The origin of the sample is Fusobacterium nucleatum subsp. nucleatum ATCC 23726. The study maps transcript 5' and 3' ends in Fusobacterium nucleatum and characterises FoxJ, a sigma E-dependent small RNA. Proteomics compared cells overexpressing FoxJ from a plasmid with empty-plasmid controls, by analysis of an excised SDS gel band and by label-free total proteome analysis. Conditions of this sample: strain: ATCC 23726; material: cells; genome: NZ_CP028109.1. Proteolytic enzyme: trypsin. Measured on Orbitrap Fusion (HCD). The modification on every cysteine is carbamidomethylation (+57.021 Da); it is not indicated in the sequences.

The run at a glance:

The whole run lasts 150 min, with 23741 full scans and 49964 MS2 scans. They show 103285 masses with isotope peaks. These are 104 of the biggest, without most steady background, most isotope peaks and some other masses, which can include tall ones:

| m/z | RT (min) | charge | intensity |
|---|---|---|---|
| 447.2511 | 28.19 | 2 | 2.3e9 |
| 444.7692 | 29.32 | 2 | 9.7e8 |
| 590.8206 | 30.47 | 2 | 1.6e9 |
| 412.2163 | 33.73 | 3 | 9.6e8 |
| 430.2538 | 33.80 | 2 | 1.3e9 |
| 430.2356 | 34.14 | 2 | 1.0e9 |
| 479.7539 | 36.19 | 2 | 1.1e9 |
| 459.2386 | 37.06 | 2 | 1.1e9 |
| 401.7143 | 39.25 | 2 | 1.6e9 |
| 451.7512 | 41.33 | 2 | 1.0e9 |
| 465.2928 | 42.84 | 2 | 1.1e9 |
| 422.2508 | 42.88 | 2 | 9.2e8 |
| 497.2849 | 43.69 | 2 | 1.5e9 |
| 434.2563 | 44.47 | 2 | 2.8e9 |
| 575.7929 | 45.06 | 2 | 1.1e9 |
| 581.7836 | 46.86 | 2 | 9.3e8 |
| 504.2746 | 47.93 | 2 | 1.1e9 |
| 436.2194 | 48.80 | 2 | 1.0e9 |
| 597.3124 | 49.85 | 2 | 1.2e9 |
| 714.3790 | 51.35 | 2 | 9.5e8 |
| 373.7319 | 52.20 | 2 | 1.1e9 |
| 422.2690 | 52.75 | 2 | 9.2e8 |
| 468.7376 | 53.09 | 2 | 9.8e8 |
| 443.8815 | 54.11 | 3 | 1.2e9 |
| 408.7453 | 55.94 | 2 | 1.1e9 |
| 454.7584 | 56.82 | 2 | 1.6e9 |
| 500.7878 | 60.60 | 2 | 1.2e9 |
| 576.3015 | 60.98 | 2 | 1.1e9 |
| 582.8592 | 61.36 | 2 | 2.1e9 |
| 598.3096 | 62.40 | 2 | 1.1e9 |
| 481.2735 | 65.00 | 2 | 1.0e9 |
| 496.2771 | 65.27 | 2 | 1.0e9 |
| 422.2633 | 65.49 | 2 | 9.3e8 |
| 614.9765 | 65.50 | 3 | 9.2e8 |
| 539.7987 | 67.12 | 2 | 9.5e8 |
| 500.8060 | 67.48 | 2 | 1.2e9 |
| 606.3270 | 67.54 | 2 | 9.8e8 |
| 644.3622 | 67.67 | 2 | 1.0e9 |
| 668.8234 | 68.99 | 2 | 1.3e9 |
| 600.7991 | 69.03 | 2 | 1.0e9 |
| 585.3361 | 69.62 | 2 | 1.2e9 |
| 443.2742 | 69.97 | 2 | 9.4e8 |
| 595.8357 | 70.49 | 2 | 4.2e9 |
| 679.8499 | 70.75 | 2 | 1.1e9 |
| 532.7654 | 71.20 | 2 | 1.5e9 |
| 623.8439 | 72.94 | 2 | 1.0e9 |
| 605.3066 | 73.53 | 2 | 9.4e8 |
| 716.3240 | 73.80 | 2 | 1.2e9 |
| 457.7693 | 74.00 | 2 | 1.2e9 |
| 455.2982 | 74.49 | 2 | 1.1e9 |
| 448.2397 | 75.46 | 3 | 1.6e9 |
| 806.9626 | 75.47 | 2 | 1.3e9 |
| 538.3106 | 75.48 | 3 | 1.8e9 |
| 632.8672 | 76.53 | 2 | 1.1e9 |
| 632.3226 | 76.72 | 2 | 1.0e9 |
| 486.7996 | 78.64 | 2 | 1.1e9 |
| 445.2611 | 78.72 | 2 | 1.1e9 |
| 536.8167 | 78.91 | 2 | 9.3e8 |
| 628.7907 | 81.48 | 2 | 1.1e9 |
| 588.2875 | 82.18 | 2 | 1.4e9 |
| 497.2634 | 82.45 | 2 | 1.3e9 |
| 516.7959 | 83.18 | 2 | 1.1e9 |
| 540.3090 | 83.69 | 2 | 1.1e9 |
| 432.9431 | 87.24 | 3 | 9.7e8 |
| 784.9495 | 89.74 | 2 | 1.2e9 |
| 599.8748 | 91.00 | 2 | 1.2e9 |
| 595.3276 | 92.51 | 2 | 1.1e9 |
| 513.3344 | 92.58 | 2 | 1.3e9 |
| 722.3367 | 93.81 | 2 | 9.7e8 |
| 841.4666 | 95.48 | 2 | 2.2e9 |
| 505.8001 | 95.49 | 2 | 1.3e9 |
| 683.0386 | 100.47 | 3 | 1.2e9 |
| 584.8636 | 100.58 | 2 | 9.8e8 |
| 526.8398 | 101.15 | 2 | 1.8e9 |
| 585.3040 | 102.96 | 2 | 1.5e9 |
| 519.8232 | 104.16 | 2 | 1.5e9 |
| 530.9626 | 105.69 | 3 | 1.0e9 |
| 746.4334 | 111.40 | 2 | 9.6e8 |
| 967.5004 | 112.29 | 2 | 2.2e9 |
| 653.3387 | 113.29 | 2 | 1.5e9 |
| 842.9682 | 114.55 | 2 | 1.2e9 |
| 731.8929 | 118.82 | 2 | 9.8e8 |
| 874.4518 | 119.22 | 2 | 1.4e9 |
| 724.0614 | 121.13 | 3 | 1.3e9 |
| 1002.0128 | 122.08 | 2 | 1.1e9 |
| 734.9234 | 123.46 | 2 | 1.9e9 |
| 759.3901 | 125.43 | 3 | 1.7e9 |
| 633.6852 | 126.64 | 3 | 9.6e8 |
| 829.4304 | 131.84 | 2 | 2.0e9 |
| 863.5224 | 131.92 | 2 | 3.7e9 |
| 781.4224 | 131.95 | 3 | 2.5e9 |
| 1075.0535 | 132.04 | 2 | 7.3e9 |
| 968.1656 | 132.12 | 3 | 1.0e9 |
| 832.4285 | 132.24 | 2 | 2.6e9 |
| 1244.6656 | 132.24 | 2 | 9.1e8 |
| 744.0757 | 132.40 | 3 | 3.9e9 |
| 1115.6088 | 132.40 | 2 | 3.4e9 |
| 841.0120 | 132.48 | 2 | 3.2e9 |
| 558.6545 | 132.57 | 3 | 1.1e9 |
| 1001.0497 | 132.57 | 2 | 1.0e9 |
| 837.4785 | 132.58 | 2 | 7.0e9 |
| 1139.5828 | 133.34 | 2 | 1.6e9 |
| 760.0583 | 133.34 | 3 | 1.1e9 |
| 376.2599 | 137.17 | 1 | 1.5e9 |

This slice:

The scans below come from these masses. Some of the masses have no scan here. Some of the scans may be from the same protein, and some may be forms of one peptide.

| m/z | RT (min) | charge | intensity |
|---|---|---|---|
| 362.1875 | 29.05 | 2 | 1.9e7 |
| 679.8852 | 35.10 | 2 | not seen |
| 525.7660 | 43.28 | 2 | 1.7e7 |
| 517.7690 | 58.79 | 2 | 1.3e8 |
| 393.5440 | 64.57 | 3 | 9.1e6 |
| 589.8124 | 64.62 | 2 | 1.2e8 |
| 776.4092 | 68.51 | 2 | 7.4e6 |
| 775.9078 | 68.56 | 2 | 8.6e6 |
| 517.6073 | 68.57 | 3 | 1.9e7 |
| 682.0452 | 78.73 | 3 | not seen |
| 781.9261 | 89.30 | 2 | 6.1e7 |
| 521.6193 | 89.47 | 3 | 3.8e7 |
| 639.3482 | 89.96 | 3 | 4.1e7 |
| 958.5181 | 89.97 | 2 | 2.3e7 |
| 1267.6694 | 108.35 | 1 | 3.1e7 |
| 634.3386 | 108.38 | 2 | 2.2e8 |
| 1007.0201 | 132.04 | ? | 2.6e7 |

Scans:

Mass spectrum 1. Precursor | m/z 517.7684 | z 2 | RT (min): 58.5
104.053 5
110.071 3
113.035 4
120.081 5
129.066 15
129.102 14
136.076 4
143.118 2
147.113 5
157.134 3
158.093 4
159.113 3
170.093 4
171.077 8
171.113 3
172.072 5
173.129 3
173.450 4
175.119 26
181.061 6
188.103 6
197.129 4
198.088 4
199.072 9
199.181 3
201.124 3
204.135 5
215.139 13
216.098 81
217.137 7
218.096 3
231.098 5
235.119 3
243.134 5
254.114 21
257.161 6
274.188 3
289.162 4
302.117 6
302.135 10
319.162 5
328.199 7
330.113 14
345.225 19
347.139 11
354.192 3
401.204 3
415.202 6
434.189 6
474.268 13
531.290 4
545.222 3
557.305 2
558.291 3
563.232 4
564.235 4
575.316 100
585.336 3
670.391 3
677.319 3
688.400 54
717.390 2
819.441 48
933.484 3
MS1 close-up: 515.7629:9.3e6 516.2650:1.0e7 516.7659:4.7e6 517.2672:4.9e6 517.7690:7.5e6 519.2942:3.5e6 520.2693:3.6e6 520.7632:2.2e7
Match: TNMITEAVR
Confidence: 99%
Source protein: Urocanate reductase (HMPREF0397_1462, D5RE27)
Ions assigned: imm M = 104.053, int AV-CO = 143.118, y1-NH3 = 158.093, int AV = 171.113, y1 = 175.119, a2 = 188.103, int IT-H2O = 197.129, b2-H2O = 198.088, b2-NH3 = 199.072, int IT = 215.139, b2 = 216.098, int TE = 231.098, y2-NH3 = 257.161, y2 = 274.188, int TEA = 302.135, y3-NH3 = 328.199, b3-NH3 = 330.113, y3 = 345.225, b3 = 347.139, int TEAV = 401.204, y4 = 474.268, y5-H2O = 557.305, y5-NH3 = 558.291, y5 = 575.316, y6-H2O = 670.391, y6 = 688.400, y7 = 819.441, y8 = 933.484

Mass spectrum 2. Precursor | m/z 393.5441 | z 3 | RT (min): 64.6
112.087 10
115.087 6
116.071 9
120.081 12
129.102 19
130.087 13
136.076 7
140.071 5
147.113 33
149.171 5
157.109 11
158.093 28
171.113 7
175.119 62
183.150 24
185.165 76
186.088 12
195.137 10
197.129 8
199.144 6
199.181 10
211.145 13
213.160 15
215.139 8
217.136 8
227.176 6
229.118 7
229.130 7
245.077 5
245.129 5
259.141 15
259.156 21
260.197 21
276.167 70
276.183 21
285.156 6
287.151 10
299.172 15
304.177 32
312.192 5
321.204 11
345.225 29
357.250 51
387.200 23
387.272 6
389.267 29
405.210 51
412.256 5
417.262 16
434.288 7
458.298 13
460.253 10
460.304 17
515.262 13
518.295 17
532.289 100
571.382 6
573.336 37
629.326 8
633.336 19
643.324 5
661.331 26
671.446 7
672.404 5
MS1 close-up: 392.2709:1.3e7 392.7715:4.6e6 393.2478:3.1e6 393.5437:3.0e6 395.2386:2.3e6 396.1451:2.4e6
Match: RFIDELETR
Confidence: 99%
Source protein: Urocanate reductase (HMPREF0397_1462, D5RE27)
Ions assigned: imm R-NH3 = 112.087, imm F = 120.081, y1-H2O = 157.109, y1-NH3 = 158.093, y1 = 175.119, int ID = 229.118, int DE = 245.077, y2-NH3 = 259.141, y2 = 276.167, a2 = 276.183, b2-NH3 = 287.151, b2 = 304.177, y3-H2O = 387.200, a3 = 389.267, y3 = 405.210, b3 = 417.262, b4-NH3 = 515.262, y4 = 518.295, b4 = 532.289, y5-H2O = 629.326, a5 = 633.336, b5-H2O = 643.324, b5 = 661.331

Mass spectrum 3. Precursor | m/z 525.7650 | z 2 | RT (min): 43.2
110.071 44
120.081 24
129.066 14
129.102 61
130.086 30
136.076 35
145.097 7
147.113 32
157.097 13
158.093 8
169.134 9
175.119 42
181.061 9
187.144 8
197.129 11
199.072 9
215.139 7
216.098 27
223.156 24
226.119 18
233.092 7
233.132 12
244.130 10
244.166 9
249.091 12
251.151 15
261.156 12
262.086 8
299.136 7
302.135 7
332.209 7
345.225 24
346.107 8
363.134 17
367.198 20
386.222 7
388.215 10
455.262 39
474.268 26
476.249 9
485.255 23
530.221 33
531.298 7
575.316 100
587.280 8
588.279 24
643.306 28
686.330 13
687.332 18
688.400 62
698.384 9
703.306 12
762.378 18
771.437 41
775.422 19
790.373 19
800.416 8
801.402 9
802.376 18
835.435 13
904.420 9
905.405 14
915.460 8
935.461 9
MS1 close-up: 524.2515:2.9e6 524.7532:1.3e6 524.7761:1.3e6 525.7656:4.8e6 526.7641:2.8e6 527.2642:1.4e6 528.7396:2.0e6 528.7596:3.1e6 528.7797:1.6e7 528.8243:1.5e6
Against scan 1, the neutral mass is about 15.99 Da heavier. Shared peaks include scan 1's b2, y1, y3, y4, y5 and y6. Shifted by that mass: that scan's b3 to 363.134, y7 to 835.435.
Match: TNM[Oxidation]ITEAVR
Confidence: 99%
Source protein: Urocanate reductase (HMPREF0397_1462, D5RE27)
Ions assigned: y1-NH3 = 158.093, y1 = 175.119, b2-NH3 = 199.072, b2 = 216.098, b3-CH4SO = 299.136, int TEA = 302.135, y3 = 345.225, b3-NH3 = 346.107, b3 = 363.134, y4 = 474.268, y5 = 575.316, y6 = 688.400, y7-CH4SO = 771.437, y7 = 835.435

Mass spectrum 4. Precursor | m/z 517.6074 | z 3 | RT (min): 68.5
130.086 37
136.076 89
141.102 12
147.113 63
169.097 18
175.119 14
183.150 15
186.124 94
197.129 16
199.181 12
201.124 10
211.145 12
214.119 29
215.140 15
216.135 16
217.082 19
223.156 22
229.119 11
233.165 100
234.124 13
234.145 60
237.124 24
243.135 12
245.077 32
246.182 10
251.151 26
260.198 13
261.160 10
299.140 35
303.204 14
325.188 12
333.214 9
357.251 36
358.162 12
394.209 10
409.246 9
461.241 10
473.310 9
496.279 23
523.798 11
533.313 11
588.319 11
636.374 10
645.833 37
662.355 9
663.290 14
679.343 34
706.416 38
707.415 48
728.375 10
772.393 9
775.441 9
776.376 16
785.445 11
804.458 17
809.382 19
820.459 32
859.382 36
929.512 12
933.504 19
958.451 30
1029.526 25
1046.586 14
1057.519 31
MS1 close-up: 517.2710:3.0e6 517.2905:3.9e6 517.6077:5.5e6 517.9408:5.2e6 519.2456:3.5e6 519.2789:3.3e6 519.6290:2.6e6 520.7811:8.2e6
Match: FIDELETRDVVSK
Confidence: 99%
Source protein: Urocanate reductase (HMPREF0397_1462, D5RE27)
Ions assigned: y1-NH3 = 130.086, y1 = 147.113, y2-H2O = 216.135, a2 = 233.165, y2 = 234.145, b2 = 261.160, y3 = 333.214, int IDE = 358.162, y9^2 = 523.798, y10^2 = 588.319, y11^2 = 645.833, y7 = 804.458, y8 = 933.504, y9 = 1046.586

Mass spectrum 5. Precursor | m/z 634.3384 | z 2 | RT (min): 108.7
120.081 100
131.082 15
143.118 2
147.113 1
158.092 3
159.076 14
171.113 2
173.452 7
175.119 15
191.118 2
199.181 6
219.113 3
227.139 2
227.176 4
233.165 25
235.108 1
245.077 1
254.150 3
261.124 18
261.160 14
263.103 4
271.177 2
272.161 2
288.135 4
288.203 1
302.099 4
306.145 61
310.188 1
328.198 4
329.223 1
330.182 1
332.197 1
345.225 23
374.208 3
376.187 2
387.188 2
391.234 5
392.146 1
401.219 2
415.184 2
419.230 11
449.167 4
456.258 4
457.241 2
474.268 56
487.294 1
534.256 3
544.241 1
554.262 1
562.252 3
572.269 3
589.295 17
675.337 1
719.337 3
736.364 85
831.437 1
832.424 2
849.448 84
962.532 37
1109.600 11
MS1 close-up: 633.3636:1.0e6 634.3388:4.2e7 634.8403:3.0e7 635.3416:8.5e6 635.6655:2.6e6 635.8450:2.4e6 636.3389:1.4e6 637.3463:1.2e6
Match: SAFLIFDEGIR
Confidence: 99%
Source protein: Urocanate reductase (HMPREF0397_1462, D5RE27)
Ions assigned: imm F = 120.081, a2 = 131.082, int GI-CO = 143.118, y1-NH3 = 158.092, b2 = 159.076, int GI = 171.113, y1 = 175.119, int AF-CO = 191.118, int LI-CO = 199.181, int AF = 219.113, int LI = 227.176, int FL-CO = 233.165, int FD-CO = 235.108, int DE = 245.077, int FL = 261.160, int FD = 263.103, y2-NH3 = 271.177, b3-H2O = 288.135, y2 = 288.203, int DEG = 302.099, b3 = 306.145, y3-NH3 = 328.198, int AFL = 332.197, y3 = 345.225, int IFD = 376.187, a4 = 391.234, int FDE = 392.146, b4-H2O = 401.219, int DEGI = 415.184, b4 = 419.230, int FDEG = 449.167, y4-H2O = 456.258, y4-NH3 = 457.241, y4 = 474.268, y5-NH3 = 572.269, y5 = 589.295, y6-NH3 = 719.337, y6 = 736.364, y7-H2O = 831.437, y7-NH3 = 832.424, y7 = 849.448, y8 = 962.532, y9 = 1109.600

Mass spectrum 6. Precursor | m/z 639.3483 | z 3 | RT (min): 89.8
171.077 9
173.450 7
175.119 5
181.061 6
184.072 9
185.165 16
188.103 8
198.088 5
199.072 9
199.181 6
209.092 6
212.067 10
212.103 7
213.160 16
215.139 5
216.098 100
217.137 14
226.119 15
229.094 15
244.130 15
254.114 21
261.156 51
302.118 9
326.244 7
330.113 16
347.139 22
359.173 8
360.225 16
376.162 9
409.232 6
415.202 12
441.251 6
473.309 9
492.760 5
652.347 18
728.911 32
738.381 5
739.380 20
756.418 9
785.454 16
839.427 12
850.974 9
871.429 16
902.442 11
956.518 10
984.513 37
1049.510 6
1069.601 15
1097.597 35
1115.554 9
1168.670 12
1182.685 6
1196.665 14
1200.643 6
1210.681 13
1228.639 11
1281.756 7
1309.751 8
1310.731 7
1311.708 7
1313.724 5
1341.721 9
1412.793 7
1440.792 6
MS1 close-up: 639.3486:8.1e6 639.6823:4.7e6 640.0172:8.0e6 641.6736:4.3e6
Match: TNMITEAVRGEGAILVNK
Confidence: 90%
Source protein: Urocanate reductase (HMPREF0397_1462, D5RE27)
Ions assigned: a2 = 188.103, b2-H2O = 198.088, b2-NH3 = 199.072, b2 = 216.098, y2-NH3 = 244.130, y2 = 261.156, int ILV = 326.244, b3-NH3 = 330.113, b3 = 347.139, int NMI = 359.173, y3 = 360.225, y4 = 473.309, y14^2 = 728.911, y15^2 = 785.454, y16^2 = 850.974

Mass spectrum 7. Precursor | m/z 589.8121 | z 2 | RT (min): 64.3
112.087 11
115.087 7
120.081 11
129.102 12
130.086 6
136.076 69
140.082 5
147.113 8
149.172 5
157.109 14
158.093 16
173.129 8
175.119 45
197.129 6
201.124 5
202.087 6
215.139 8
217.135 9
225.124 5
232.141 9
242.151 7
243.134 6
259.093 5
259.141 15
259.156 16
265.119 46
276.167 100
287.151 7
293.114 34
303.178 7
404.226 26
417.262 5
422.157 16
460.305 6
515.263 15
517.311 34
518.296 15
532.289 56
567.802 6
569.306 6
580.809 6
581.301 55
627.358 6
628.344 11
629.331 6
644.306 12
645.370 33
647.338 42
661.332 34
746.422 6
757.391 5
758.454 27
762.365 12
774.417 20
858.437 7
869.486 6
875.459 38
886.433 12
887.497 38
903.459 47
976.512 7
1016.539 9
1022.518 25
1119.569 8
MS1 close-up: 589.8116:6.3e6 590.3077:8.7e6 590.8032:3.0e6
Same neutral mass as scan 2, in a different charge state and at about the same time. Recurring here: scan 2's b3, b4, b5, y1, y2 and y4.
Match: RFIDELETR
Confidence: 99%
Source protein: Urocanate reductase (HMPREF0397_1462, D5RE27)
Ions assigned: imm R-NH3 = 112.087, imm F = 120.081, y1-H2O = 157.109, y1-NH3 = 158.093, y1 = 175.119, int EL-CO = 215.139, int EL-H2O = 225.124, int EL = 243.134, y2-NH3 = 259.141, y2 = 276.167, b2-NH3 = 287.151, b3 = 417.262, b4-NH3 = 515.263, y4 = 518.296, b4 = 532.289, p-H2O^2 = 580.809, p-NH3^2 = 581.301, y5-H2O = 629.331, b5-NH3 = 644.306, y5 = 647.338, b5 = 661.332, a6 = 746.422, b6-NH3 = 757.391, y6 = 762.365, b6 = 774.417, a7 = 875.459, b7-NH3 = 886.433, b7 = 903.459, y8 = 1022.518

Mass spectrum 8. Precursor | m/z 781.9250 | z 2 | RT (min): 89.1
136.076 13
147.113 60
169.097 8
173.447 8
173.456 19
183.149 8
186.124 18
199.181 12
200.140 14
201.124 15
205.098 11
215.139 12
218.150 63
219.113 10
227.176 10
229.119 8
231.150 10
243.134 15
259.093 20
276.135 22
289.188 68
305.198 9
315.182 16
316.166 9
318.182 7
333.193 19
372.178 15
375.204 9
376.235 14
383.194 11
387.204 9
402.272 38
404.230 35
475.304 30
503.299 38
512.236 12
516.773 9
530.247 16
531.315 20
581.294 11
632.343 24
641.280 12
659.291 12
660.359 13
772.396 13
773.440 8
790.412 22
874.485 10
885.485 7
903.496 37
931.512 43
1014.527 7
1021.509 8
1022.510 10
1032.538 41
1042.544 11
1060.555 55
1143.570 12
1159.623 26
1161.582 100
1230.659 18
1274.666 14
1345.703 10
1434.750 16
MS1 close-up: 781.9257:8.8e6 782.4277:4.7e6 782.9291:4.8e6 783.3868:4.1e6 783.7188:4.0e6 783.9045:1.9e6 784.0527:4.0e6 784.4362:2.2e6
Match: KGFAVEGTLEEIAAK
Confidence: 99%
Source protein: Urocanate reductase (HMPREF0397_1462, D5RE27)
Ions assigned: y1 = 147.113, b2-NH3 = 169.097, b2 = 186.124, y2-H2O = 200.140, y2-NH3 = 201.124, int GF = 205.098, int TL = 215.139, y2 = 218.150, int FA = 219.113, int VE = 229.119, int LE = 243.134, int EE = 259.093, int GFA = 276.135, y3 = 289.188, a3 = 305.198, b3-H2O = 315.182, b3-NH3 = 316.166, int FAV = 318.182, b3 = 333.193, int LEE = 372.178, int GFAV = 375.204, a4 = 376.235, b4-NH3 = 387.204, y4 = 402.272, b4 = 404.230, a5 = 475.304, b5 = 503.299, b10^2 = 516.773, y5 = 531.315, b11^2 = 581.294, b6 = 632.343, y6 = 660.359, b8-H2O = 772.396, y7 = 773.440, b8 = 790.412, y8 = 874.485, b9-H2O = 885.485, b9 = 903.496, y9 = 931.512, b10-H2O = 1014.527, b10 = 1032.538, y10-H2O = 1042.544, y10 = 1060.555, b11-H2O = 1143.570, y11 = 1159.623, b11 = 1161.582, y12 = 1230.659, b12 = 1274.666, b13 = 1345.703, y14 = 1434.750

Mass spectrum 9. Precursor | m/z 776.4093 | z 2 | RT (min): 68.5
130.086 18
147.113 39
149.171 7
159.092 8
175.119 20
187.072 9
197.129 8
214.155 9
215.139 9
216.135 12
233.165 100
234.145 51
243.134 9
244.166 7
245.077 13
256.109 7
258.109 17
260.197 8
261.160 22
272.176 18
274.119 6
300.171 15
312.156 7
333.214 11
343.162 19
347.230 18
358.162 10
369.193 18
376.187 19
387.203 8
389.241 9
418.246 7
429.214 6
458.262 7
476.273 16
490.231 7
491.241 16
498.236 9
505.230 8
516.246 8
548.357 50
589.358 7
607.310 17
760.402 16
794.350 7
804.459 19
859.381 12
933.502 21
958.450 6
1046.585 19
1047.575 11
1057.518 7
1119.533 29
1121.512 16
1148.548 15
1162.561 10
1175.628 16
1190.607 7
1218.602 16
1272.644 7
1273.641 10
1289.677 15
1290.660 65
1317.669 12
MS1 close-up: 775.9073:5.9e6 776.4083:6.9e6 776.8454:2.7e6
Match: FIDELETRDVVSK via the M+1 peak
Confidence: 99%
Source protein: Urocanate reductase (HMPREF0397_1462, D5RE27)
Ions assigned: y1-NH3 = 130.086, y1 = 147.113, int EL-CO = 215.139, y2-H2O = 216.135, a2 = 233.165, y2 = 234.145, int EL = 243.134, int DE = 245.077, b2 = 261.160, y3 = 333.214, int IDE = 358.162, b3 = 376.187, b4 = 505.230, y7 = 804.459, y8 = 933.502, y9 = 1046.585, b9 = 1119.533, y10 = 1175.628, a10 = 1190.607, b10 = 1218.602, y11-H2O = 1272.644, y11-H2O M+1 = 1273.641, a11 = 1289.677, y11 = 1290.660, b11 = 1317.669

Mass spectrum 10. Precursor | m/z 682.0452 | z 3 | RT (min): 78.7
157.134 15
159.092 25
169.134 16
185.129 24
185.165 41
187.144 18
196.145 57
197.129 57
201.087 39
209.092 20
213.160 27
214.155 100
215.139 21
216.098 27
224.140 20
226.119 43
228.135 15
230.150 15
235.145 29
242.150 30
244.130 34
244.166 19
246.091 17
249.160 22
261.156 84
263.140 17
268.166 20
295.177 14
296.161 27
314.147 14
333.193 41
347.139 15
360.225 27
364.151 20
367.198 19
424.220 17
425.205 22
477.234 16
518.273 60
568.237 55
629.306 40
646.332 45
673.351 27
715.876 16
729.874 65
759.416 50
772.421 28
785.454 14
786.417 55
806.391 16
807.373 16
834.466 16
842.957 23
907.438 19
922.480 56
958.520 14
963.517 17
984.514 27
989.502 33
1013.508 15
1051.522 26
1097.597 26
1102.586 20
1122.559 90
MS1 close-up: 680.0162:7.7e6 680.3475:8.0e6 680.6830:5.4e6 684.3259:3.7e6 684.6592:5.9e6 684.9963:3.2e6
Against scan 6, this peptide measures about 128.09 Da heavier. Shared peaks include scan 6's y2, y3 and y15^2.
Match: KTNMITEAVRGEGAILVNK
Confidence: 90%
Source protein: Urocanate reductase (HMPREF0397_1462, D5RE27)
Ions assigned: b2 = 230.150, y2-NH3 = 244.130, y2 = 261.156, y3 = 360.225, b14^2 = 729.874, y15^2 = 785.454, b15^2 = 786.417, b16^2 = 842.957, y18^2 = 958.520
Likely co-fragmented peptide: QIAEYIQGQWK [z=2] - b2 = 242.150, y2 = 333.193, y4 = 518.273, y5 = 646.332, y6 = 759.416, y7 = 922.480, y8 = 1051.522, y9 = 1122.559

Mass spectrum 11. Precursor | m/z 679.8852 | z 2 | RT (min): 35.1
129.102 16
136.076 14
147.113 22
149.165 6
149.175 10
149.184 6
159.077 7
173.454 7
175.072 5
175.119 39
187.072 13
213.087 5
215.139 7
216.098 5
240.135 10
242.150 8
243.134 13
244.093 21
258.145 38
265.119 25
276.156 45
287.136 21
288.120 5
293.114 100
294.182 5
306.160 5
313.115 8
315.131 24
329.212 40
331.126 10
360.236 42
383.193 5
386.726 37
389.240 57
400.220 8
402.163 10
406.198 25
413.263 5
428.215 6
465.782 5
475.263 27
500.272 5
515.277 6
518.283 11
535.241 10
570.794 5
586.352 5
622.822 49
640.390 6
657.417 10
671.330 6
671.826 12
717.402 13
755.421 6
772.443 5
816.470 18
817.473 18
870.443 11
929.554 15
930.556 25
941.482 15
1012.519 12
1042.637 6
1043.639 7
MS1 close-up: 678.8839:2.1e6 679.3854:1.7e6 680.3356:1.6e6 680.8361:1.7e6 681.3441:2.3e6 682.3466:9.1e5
Match: GEGAILVNKDGKR via the M+2 peak
Confidence: 99%
Source protein: Urocanate reductase (HMPREF0397_1462, D5RE27)
Ions assigned: a2 = 159.077, y1 = 175.119, b2 = 187.072, a3 = 216.098, int GAI = 242.150, b3 = 244.093, a4 = 287.136, b4 = 315.131, y3 = 360.236, a5 = 400.220, b5 = 428.215, y4 = 475.263, y6 = 717.402, y7 = 816.470, y7 M+1 = 817.473, y8 = 929.554, y8 M+1 = 930.556, y9 = 1042.637, y9 M+1 = 1043.639

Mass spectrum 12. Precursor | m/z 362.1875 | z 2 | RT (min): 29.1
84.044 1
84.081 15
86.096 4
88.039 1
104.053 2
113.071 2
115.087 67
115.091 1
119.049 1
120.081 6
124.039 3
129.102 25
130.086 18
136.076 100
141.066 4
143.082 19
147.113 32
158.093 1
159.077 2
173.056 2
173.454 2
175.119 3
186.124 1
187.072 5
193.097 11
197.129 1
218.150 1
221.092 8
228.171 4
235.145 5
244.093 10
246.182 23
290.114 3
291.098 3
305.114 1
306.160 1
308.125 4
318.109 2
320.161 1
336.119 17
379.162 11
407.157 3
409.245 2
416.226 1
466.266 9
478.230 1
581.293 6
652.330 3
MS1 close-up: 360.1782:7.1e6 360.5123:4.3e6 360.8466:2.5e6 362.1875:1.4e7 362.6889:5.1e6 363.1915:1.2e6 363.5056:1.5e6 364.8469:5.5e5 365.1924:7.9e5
Match: AADGYVK
Confidence: 99%
Source protein: Urocanate reductase (HMPREF0397_1462, D5RE27)
Ions assigned: imm K-NH3 = 84.081, imm D = 88.039, a2 = 115.087, y1-H2O = 129.102, y1-NH3 = 130.086, imm Y = 136.076, b2 = 143.082, y1 = 147.113, int AD-CO = 159.077, int DG = 173.056, int AD = 187.072, int GY-CO = 193.097, int GY = 221.092, y2-H2O = 228.171, int ADG = 244.093, y2 = 246.182, int GYV = 320.161, int DGY = 336.119, int ADGY = 407.157, y3 = 409.245, y4 = 466.266, y5 = 581.293, y6 = 652.330

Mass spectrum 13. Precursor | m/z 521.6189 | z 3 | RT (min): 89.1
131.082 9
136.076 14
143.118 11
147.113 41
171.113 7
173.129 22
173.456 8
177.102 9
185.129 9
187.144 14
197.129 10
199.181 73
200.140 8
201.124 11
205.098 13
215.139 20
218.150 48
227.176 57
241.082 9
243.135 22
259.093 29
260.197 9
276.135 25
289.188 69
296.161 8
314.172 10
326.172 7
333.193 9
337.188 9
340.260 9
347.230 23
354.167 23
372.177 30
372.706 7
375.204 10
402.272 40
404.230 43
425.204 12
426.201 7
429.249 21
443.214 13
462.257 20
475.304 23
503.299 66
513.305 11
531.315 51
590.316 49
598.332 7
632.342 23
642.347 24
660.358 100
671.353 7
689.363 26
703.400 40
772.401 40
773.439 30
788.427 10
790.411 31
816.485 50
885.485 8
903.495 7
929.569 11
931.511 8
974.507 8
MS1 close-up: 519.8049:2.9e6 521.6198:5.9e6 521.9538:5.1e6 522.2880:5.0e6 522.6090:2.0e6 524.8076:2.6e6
Same neutral mass as scan 8, at another charge and at about the same time. Shared peaks include scan 8's y1, y2, y3, y4, y5, y6, y7 and y9.
Match: KGFAVEGTLEEIAAK
Confidence: 99%
Source protein: Urocanate reductase (HMPREF0397_1462, D5RE27)
Ions assigned: int AV-CO = 143.118, y1 = 147.113, int AV = 171.113, int GF-CO = 177.102, int IA = 185.129, int TL-CO = 187.144, int TL-H2O = 197.129, y2-H2O = 200.140, y2-NH3 = 201.124, int GF = 205.098, int TL = 215.139, y2 = 218.150, int EE-H2O = 241.082, int LE = 243.135, int EE = 259.093, int GFA = 276.135, y3 = 289.188, int EIA-H2O = 296.161, int EIA = 314.172, b3 = 333.193, int LEE-H2O = 354.167, int LEE = 372.177, int GFAV = 375.204, y4 = 402.272, b4 = 404.230, int EEIA = 443.214, a5 = 475.304, b5 = 503.299, y5-H2O = 513.305, y5 = 531.315, b6 = 632.342, y6-H2O = 642.347, y6 = 660.358, b7-H2O = 671.353, b7 = 689.363, b8-H2O = 772.401, y7 = 773.439, b8 = 790.411, b9-H2O = 885.485, b9 = 903.495, y9 = 931.511

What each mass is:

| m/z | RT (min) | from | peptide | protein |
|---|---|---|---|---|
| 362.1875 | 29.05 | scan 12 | AADGYVK | Urocanate reductase (D5RE27) |
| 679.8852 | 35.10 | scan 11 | GEGAILVNKDGKR via the M+2 peak | Urocanate reductase (D5RE27) |
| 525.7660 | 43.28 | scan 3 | TNM[Oxidation]ITEAVR | Urocanate reductase (D5RE27) |
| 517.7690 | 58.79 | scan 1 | TNMITEAVR | Urocanate reductase (D5RE27) |
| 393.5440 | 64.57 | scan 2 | RFIDELETR | Urocanate reductase (D5RE27) |
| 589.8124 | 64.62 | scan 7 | RFIDELETR | Urocanate reductase (D5RE27) |
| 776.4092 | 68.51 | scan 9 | FIDELETRDVVSK via the M+1 peak | Urocanate reductase (D5RE27) |
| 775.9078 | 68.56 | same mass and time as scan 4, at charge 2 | FIDELETRDVVSK | Urocanate reductase (D5RE27) |
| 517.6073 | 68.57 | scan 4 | FIDELETRDVVSK | Urocanate reductase (D5RE27) |
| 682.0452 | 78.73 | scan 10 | KTNMITEAVRGEGAILVNK | Urocanate reductase (D5RE27) |
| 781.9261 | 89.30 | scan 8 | KGFAVEGTLEEIAAK | Urocanate reductase (D5RE27) |
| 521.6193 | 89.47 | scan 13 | KGFAVEGTLEEIAAK | Urocanate reductase (D5RE27) |
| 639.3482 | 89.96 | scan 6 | TNMITEAVRGEGAILVNK | Urocanate reductase (D5RE27) |
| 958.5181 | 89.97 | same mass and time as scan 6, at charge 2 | TNMITEAVRGEGAILVNK | Urocanate reductase (D5RE27) |
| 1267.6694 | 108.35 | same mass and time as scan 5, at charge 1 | SAFLIFDEGIR | Urocanate reductase (D5RE27) |
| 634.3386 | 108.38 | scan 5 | SAFLIFDEGIR | Urocanate reductase (D5RE27) |
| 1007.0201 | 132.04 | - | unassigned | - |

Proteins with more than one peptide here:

- Scans 1, 2, 3, 4, 5, 6, 7, 8, 9, 10, 11, 12 and 13: 9 peptides of Urocanate reductase (HMPREF0397_1462, D5RE27). These scans cover residues 378-413, 422-432 and 437-458 of its 577 residues.